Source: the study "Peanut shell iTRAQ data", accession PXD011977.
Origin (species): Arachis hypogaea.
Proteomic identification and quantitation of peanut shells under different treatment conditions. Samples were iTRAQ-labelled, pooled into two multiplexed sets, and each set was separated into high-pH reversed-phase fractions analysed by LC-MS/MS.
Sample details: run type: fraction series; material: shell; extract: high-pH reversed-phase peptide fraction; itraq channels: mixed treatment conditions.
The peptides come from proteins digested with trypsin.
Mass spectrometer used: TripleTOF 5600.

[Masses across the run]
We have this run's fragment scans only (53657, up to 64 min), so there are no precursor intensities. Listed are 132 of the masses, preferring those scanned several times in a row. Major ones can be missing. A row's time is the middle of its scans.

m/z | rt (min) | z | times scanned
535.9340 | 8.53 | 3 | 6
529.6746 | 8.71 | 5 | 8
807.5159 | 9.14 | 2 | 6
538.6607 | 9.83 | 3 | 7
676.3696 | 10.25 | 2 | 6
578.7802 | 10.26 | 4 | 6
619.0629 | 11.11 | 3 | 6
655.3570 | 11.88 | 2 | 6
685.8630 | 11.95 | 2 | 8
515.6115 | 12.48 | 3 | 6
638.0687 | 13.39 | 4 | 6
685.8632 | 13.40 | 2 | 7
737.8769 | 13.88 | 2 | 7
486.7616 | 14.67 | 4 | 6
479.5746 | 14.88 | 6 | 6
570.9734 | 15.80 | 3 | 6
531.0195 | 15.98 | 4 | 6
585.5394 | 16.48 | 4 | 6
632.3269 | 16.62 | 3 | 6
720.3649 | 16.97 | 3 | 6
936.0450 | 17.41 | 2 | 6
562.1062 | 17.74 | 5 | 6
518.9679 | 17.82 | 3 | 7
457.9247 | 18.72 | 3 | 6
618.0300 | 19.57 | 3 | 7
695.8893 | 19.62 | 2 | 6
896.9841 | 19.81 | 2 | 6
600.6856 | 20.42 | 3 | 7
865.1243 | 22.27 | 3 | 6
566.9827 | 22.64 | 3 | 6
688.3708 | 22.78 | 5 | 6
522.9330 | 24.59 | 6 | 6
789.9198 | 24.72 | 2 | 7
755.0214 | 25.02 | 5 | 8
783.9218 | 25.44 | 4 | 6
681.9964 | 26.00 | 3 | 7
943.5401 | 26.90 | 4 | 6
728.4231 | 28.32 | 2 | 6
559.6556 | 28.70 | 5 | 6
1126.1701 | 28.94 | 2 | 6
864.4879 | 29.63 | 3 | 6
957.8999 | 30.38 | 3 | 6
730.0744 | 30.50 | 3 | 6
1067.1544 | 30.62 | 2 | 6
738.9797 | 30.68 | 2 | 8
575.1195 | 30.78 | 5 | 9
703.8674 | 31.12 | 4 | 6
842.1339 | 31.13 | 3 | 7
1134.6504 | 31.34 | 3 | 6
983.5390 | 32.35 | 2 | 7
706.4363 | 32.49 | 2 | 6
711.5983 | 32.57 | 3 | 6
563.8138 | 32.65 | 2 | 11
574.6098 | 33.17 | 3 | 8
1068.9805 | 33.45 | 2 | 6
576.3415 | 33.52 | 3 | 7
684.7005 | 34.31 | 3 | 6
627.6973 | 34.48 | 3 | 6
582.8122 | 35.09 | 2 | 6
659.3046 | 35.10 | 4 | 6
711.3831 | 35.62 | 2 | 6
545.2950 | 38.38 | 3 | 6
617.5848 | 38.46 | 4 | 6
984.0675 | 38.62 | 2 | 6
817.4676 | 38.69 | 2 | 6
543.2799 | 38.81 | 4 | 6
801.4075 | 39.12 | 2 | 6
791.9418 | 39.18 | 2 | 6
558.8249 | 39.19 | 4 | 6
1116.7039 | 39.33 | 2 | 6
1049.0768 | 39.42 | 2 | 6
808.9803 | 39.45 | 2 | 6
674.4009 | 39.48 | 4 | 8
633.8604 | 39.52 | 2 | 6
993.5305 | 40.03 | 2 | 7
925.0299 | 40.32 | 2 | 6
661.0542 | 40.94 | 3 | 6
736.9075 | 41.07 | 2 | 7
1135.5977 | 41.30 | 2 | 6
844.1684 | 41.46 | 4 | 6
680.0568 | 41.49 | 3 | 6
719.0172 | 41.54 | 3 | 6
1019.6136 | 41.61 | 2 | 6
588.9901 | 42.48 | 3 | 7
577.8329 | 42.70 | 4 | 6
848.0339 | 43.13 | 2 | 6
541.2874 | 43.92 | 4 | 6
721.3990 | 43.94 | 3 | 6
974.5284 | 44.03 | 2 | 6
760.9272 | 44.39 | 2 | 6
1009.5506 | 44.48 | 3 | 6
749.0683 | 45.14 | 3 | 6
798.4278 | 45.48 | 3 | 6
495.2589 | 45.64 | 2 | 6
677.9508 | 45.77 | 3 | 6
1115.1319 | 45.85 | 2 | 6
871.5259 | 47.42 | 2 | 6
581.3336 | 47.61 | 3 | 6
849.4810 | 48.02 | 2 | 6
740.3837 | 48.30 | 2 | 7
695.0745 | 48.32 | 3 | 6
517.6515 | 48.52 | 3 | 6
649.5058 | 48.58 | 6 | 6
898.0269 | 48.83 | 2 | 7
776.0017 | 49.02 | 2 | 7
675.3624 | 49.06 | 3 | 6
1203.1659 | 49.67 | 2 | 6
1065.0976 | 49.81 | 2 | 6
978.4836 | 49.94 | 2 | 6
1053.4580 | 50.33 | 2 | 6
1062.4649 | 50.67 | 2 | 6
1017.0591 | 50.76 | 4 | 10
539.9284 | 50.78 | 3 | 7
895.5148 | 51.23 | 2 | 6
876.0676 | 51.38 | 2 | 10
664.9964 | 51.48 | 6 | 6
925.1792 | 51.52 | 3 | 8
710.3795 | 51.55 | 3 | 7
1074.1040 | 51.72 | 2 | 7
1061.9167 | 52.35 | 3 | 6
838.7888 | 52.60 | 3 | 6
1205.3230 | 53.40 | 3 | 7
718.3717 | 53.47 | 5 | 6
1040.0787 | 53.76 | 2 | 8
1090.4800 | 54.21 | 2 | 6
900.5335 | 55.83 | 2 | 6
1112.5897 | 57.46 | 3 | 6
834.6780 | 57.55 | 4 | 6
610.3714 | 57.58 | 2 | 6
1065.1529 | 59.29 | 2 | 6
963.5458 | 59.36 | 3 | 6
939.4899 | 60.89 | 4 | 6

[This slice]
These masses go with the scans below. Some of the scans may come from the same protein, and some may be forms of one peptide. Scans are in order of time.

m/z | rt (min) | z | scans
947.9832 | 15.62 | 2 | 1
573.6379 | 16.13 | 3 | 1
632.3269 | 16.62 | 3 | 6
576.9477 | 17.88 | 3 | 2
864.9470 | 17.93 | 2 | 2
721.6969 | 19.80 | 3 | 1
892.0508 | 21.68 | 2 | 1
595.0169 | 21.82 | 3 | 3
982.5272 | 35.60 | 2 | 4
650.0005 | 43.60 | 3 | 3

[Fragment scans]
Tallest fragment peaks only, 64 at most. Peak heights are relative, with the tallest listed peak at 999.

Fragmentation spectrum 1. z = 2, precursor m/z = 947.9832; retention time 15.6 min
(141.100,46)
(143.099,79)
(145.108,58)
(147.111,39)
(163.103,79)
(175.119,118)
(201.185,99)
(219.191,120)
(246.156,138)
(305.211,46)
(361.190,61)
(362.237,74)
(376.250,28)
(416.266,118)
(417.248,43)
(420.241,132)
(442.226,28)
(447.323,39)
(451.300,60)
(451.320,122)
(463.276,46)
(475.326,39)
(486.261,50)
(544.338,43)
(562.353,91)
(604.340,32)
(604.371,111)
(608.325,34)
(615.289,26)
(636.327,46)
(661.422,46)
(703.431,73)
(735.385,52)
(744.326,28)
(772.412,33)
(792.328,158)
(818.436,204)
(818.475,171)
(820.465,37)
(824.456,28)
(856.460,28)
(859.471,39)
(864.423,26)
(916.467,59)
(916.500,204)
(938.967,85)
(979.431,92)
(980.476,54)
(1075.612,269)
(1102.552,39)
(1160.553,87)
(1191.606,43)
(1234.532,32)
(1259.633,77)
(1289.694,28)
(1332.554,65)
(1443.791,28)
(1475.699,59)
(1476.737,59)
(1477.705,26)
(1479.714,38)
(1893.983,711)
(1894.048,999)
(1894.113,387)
Likeliest peptide: [iTRAQ8plex]-DSEVEDGLTNDQLR
Assignment confidence: confident, 99%
Protein: acetyl-CoA carboxytransferase (accA1, E6Y6R8)
Fragment assignments: {"175.119": "y1+", "416.266": "y3+", "859.471": "y7+", "916.500": "y8+", "1160.553": "y10+", "1259.633": "y11+", "1475.699": "y13+", "420.241": "b1+", "735.385": "b4+", "864.423": "b5+", "608.325": "a3+", "938.967": "prec-H2O++", "305.211": "cleaved tag"}

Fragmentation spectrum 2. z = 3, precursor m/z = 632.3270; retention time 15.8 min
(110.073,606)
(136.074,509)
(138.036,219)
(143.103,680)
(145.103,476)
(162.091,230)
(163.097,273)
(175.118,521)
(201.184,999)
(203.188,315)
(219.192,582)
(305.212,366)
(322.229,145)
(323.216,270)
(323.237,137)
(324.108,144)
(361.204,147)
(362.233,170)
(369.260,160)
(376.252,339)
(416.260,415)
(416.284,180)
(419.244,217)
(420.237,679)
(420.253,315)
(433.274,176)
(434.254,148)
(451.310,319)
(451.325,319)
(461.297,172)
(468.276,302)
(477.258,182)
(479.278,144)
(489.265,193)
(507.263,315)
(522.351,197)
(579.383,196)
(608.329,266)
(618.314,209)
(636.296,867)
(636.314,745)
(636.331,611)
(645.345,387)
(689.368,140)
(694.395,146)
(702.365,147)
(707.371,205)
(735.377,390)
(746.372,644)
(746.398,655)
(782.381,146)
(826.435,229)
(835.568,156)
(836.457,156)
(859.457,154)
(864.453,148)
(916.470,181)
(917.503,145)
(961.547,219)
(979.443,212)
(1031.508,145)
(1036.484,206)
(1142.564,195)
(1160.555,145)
Same neutral mass as scan 1, in a different charge state and at about the same time. Recurring here: scan 1's b1+, b4+, y1+, y3+, y7+ and y10+.
Likeliest peptide: [iTRAQ8plex]-DSEVEDGLTNDQLR
Assignment confidence: confident, 99%
Protein: acetyl-CoA carboxytransferase (accA1, E6Y6R8)
Fragment assignments: {"175.118": "y1+", "416.260": "y3+", "746.372": "y6+", "859.457": "y7+", "916.470": "y8+", "1031.508": "y9+", "1160.555": "y10+", "420.237": "b1+", "507.263": "b2+", "636.314": "b3+", "735.377": "b4+", "979.443": "b6+", "1036.484": "b7+", "1142.564": "y10-H2O+", "489.265": "b2-H2O+", "618.314": "b3-H2O+", "479.278": "a2+", "608.329": "a3+", "305.212": "cleaved tag"}

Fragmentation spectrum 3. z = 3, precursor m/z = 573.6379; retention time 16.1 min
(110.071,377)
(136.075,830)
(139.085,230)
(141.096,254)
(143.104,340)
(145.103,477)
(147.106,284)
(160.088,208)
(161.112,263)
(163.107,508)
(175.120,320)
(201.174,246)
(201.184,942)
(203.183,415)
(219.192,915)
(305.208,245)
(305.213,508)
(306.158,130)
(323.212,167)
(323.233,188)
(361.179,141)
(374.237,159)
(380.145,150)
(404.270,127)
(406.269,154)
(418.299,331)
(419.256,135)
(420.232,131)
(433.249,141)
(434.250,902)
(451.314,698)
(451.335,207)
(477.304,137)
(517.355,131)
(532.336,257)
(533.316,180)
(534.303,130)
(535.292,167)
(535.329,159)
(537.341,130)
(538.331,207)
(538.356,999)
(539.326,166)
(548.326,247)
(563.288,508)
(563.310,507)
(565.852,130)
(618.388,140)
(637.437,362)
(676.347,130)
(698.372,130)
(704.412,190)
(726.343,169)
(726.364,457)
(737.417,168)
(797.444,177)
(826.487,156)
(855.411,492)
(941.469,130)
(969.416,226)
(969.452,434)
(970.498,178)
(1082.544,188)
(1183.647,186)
Likeliest peptide: [iTRAQ8plex]-EEYENLVSK[iTRAQ8plex]
Assignment confidence: confident, 99%
Protein: acetyl-CoA carboxytransferase (accA1, E6Y6R8)
Fragment assignments: {"451.314": "y1+", "538.356": "y2+", "434.250": "b1+", "563.288": "b2+", "726.364": "b3+", "855.411": "b4+", "969.452": "b5+", "1082.544": "b6+", "698.372": "a3+", "136.075": "immonium Y", "305.213": "cleaved tag"}

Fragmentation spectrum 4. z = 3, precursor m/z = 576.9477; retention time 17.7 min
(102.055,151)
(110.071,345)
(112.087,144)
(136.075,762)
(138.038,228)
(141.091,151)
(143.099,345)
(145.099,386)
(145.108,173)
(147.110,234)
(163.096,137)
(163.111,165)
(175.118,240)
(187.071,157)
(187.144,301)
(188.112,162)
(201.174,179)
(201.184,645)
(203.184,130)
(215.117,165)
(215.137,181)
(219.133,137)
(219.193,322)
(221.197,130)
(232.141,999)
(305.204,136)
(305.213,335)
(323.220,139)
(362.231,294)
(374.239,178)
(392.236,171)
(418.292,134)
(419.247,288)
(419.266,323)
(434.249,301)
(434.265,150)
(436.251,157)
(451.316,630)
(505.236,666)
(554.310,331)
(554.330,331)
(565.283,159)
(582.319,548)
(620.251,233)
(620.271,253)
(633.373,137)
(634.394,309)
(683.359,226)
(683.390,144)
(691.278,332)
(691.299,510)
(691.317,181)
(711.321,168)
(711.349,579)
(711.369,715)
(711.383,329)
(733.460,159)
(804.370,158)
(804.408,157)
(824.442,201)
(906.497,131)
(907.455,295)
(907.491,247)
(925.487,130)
Likeliest peptide: [iTRAQ8plex]-GGYEITIADASDGR
Assignment confidence: confident, 99%
Protein: Cytochrome f (petA, A0A191UJ85)
Fragment assignments: {"175.118": "y1+", "232.141": "y2+", "505.236": "y5+", "620.271": "y6+", "691.299": "y7+", "804.370": "y8+", "362.231": "b1+", "582.319": "b3+", "711.369": "b4+", "824.442": "b5+", "925.487": "b6+", "215.117": "y2-NH3+", "565.283": "y11-H2O++", "907.491": "b6-H2O+", "554.330": "a3+", "102.055": "immonium E", "112.087": "immonium R-NH3", "136.075": "immonium Y", "305.213": "cleaved tag"}

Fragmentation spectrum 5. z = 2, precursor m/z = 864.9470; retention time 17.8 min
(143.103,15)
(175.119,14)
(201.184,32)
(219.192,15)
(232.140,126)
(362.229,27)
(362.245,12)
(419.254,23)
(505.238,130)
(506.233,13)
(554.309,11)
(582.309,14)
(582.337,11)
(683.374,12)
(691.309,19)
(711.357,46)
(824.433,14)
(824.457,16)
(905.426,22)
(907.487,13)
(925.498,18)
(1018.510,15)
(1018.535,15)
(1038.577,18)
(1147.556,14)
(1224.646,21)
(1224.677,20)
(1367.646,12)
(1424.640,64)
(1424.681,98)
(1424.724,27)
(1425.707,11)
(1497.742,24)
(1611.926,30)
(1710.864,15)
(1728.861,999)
The same neutral mass as scan 4, at another charge and at about the same time. Shared peaks include that scan's b3+, b4+, b5+, b6+, y1+, y2+, y5+ and y7+.
Likeliest peptide: [iTRAQ8plex]-GGYEITIADASDGR
Assignment confidence: confident, 99%
Protein: Cytochrome f (petA, A0A191UJ85)
Fragment assignments: {"175.119": "y1+", "232.140": "y2+", "505.238": "y5+", "691.309": "y7+", "905.426": "y9+", "1018.510": "y10+", "1147.556": "y11+", "1367.646": "y13+", "362.229": "b1+", "419.254": "b2+", "582.309": "b3+", "711.357": "b4+", "824.457": "b5+", "925.498": "b6+", "1038.577": "b7+", "1224.646": "b9+", "1497.742": "b12+", "907.487": "b6-H2O+", "1728.861": "prec+"}

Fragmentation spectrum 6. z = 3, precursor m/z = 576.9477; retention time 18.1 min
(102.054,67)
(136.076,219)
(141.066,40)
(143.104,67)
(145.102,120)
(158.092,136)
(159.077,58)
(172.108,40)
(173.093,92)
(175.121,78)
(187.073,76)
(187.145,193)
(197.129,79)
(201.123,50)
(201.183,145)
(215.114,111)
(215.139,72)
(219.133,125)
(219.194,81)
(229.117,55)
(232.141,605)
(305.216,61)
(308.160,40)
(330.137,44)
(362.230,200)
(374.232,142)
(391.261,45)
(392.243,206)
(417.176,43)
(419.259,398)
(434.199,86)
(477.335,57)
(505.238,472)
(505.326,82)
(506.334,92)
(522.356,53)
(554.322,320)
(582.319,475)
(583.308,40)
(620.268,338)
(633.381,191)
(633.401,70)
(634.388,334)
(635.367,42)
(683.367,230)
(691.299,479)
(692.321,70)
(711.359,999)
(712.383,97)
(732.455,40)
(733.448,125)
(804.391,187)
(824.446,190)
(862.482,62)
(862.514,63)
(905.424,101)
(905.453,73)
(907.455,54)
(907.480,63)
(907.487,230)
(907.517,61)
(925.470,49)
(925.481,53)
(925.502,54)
The same precursor as scan 4 and at about the same time. Recurring here: scan 4's b4+, b5+, b6+, y1+, y2+, y5+, y6+ and y7+.
Likeliest peptide: [iTRAQ8plex]-GGYEITIADASDGR
Assignment confidence: confident, 99%
Protein: Cytochrome f (petA, A0A191UJ85)
Fragment assignments: {"175.121": "y1+", "232.141": "y2+", "434.199": "y4+", "505.238": "y5+", "620.268": "y6+", "691.299": "y7+", "804.391": "y8+", "905.424": "y9+", "362.230": "b1+", "419.259": "b2+", "582.319": "b3+", "711.359": "b4+", "824.446": "b5+", "925.502": "b6+", "158.092": "y1-NH3+", "215.114": "y2-NH3+", "330.137": "y3-NH3+", "417.176": "y4-NH3+", "907.480": "b6-H2O+", "391.261": "a2+", "554.322": "a3+", "683.367": "a4+", "141.066": "int AS-H2O", "159.077": "int AS", "187.073": "int AD", "187.145": "int IT-CO", "197.129": "int IT-H2O", "215.139": "int IT", "102.054": "immonium E", "136.076": "immonium Y"}

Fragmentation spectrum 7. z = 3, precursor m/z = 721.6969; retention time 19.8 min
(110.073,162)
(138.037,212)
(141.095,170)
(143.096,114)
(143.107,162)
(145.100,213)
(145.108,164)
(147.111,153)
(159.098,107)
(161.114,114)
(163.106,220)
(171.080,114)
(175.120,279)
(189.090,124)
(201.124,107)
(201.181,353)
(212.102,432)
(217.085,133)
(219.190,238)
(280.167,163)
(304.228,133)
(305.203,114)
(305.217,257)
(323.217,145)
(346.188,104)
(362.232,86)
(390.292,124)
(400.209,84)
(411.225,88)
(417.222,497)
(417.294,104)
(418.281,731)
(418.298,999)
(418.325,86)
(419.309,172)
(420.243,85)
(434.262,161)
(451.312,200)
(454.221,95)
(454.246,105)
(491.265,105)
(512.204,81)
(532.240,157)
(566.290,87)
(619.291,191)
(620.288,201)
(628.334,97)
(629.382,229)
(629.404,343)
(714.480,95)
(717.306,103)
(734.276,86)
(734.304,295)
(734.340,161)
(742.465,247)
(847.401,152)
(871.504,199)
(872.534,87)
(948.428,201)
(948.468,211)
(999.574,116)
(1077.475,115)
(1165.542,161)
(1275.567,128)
Likeliest peptide: [iTRAQ8plex]-LPNIEQSETIDSDAGNR
Assignment confidence: confident, 99%
Protein: Mediator of RNA polymerase II transcription subunit 25 (Ahy_A03g014626, A0A445DY98)
Fragment assignments: {"175.120": "y1+", "346.188": "y3+", "417.222": "y4+", "532.240": "y5+", "619.291": "y6+", "734.304": "y7+", "847.401": "y8+", "948.428": "y9+", "1077.475": "y10+", "418.298": "b1+", "629.382": "b3+", "742.465": "b4+", "871.504": "b5+", "999.574": "b6+", "1275.567": "y12-NH3+", "714.480": "a4+"}

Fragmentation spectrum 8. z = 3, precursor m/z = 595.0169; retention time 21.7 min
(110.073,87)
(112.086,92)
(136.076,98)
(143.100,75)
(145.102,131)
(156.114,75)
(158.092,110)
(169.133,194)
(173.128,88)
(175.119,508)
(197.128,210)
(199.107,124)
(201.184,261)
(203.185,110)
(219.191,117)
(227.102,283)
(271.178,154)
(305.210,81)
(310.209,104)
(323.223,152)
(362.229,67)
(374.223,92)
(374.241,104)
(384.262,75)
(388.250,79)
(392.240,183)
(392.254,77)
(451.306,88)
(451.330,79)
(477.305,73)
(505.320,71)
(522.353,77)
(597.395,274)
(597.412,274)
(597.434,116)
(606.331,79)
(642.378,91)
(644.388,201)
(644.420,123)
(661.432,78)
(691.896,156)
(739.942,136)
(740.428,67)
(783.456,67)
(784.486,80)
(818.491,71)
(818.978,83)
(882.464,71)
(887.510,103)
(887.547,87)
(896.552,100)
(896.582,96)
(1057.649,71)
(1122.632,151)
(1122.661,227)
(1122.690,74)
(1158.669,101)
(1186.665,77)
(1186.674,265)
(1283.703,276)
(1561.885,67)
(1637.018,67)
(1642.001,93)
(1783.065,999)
Likeliest peptide: [iTRAQ8plex]-SLRPELGEPVILR
Assignment confidence: confident, 99%
Protein: Protein TPLATE (Ahy_A06g029800, A0A445CUA8)
Fragment assignments: {"175.119": "y1+", "597.412": "y5+", "896.552": "y8+", "1122.661": "y10+", "392.240": "b1+", "505.320": "b2+", "661.432": "b3+", "887.510": "b5+", "1057.649": "b7+", "1186.674": "b8+", "1283.703": "b9+", "642.378": "b9++", "691.896": "b10++", "158.092": "y1-NH3+", "271.178": "y2-NH3+", "384.262": "y3-NH3+", "739.942": "b11-NH3++", "1158.669": "a8+", "1783.065": "prec+", "310.209": "int PVI", "112.086": "immonium R-NH3", "305.210": "cleaved tag"}

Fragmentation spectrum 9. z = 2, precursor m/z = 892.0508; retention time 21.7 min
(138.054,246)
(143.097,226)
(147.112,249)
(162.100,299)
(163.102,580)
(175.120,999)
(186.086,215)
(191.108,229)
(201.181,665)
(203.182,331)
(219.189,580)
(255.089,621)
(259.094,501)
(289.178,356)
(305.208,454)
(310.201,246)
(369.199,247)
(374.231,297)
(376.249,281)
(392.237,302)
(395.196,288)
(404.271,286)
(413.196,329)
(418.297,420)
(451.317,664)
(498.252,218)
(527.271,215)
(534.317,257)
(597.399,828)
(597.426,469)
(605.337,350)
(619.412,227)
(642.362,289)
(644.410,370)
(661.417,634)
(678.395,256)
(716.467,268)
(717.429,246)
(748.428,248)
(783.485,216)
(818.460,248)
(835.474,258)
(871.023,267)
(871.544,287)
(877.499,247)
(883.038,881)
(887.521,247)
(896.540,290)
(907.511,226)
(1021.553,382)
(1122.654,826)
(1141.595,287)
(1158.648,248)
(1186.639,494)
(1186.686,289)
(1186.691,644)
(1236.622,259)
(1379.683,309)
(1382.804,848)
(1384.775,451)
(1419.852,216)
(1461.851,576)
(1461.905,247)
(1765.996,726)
Same neutral mass as scan 8, at another charge and at about the same time. Shared peaks include scan 8's b3+, b5+, b8+, b9++, y1+, y5+, y8+ and y10+.
Likeliest peptide: [iTRAQ8plex]-SLRPELGEPVILR
Assignment confidence: confident, 99%
Protein: Protein TPLATE (Ahy_A06g029800, A0A445CUA8)
Fragment assignments: {"175.120": "y1+", "597.399": "y5+", "783.485": "y7+", "392.237": "y7++", "896.540": "y8+", "1122.654": "y10+", "661.417": "b3+", "887.521": "b5+", "1186.686": "b8+", "642.362": "b9++", "1382.804": "b10+", "748.428": "b11++", "644.410": "b3-NH3+", "883.038": "prec-H2O++"}

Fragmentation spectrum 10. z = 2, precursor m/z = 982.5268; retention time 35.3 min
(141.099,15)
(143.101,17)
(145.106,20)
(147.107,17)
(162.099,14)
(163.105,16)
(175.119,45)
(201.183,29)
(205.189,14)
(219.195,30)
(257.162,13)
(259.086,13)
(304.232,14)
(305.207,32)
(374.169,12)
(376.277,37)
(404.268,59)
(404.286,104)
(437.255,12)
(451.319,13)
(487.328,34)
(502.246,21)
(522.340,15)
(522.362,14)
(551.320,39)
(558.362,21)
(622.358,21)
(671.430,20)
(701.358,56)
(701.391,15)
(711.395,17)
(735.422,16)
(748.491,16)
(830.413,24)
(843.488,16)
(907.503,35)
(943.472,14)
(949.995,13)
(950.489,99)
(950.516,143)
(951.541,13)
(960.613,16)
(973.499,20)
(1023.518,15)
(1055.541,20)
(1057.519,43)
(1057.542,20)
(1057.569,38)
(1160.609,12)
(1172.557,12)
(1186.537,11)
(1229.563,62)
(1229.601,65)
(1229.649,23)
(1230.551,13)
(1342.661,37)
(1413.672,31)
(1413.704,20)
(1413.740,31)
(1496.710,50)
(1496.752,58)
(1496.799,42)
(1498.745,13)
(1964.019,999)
Likeliest peptide: [iTRAQ8plex]-VM[Oxidation]AIGDNIETYYVR
Assignment confidence: confident, 99%
Protein: Uncharacterized protein (Ahy_A05g023646, A0A445D4P4)
Fragment assignments: {"175.119": "y1+", "437.255": "y3+", "701.358": "y5+", "830.413": "y6+", "943.472": "y7+", "1057.542": "y8+", "1172.557": "y9+", "1229.563": "y10+", "1342.661": "y11+", "1413.704": "y12+", "404.286": "b1+", "551.320": "b2+", "622.358": "b3+", "907.503": "b6+", "257.162": "y2-NH3+", "1496.752": "y13-CH4SO+", "558.362": "b3-CH4SO+", "843.488": "b6-CH4SO+", "950.516": "prec-CH4SO++", "973.499": "prec-H2O++", "1964.019": "prec+"}

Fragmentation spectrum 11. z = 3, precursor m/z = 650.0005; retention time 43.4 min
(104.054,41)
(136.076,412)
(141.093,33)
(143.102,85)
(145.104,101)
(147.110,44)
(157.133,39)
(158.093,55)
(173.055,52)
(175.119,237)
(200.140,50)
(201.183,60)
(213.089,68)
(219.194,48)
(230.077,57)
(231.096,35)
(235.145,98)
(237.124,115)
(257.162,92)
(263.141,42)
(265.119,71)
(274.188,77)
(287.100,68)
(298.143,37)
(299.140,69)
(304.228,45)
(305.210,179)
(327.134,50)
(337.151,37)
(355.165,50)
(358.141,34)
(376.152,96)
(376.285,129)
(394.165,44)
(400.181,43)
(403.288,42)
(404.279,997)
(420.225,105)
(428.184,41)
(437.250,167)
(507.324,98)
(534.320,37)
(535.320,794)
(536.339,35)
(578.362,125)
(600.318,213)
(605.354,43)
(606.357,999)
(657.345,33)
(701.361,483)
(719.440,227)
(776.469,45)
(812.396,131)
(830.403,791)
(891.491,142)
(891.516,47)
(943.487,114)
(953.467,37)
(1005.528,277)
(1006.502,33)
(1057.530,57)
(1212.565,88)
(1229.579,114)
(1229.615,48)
Against scan 10, this peptide measures about 16.06 Da lighter. Recurring here: that scan's b1+, y1+, y3+, y5+, y6+, y7+, y8+ and y10+.
Likeliest peptide: [iTRAQ8plex]-VMAIGDNIETYYVR
Assignment confidence: confident, 99%
Protein: Uncharacterized protein (Ahy_A05g023646, A0A445D4P4)
Fragment assignments: {"175.119": "y1+", "274.188": "y2+", "437.250": "y3+", "600.318": "y4+", "701.361": "y5+", "830.403": "y6+", "943.487": "y7+", "1057.530": "y8+", "1229.579": "y10+", "404.279": "b1+", "535.320": "b2+", "606.357": "b3+", "719.440": "b4+", "776.469": "b5+", "891.491": "b6+", "1005.528": "b7+", "158.093": "y1-NH3+", "257.162": "y2-NH3+", "420.225": "y3-NH3+", "812.396": "y6-H2O+", "1212.565": "y10-NH3+", "376.285": "a1+", "507.324": "a2+", "578.362": "a3+", "173.055": "int GD", "213.089": "int ET-H2O", "230.077": "int DN", "231.096": "int ET", "235.145": "int YV-CO", "237.124": "int TY-CO", "263.141": "int YV", "265.119": "int TY", "287.100": "int GDN", "299.140": "int YY-CO", "327.134": "int YY", "400.181": "int IGDN", "428.184": "int TYY", "104.054": "immonium M", "136.076": "immonium Y", "305.210": "cleaved tag"}

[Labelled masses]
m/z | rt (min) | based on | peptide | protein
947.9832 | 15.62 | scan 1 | [iTRAQ8plex]-DSEVEDGLTNDQLR | accA1
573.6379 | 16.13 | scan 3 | [iTRAQ8plex]-EEYENLVSK[iTRAQ8plex] | accA1
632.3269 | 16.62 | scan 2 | [iTRAQ8plex]-DSEVEDGLTNDQLR | accA1
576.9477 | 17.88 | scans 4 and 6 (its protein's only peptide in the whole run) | [iTRAQ8plex]-GGYEITIADASDGR | petA (rests on one peptide)
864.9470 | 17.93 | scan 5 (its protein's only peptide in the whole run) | [iTRAQ8plex]-GGYEITIADASDGR | petA (rests on one peptide)
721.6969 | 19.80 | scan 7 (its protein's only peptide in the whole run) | [iTRAQ8plex]-LPNIEQSETIDSDAGNR | Mediator of RNA polymerase II transcription subunit 25 (A0A445DY98) (rests on one peptide)
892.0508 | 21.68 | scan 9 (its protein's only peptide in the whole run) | [iTRAQ8plex]-SLRPELGEPVILR | Protein TPLATE (A0A445CUA8) (rests on one peptide)
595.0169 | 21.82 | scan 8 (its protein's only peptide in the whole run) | [iTRAQ8plex]-SLRPELGEPVILR | Protein TPLATE (A0A445CUA8) (rests on one peptide)
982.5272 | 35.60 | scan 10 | [iTRAQ8plex]-VM[Oxidation]AIGDNIETYYVR | Uncharacterized protein (A0A445D4P4)
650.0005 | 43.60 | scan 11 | [iTRAQ8plex]-VMAIGDNIETYYVR | Uncharacterized protein (A0A445D4P4)

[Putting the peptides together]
- Scans 1, 2 and 3: 2 peptides of acetyl-CoA carboxytransferase (accA1, E6Y6R8). These scans cover residues 717-725 and 730-743 of its 753 residues.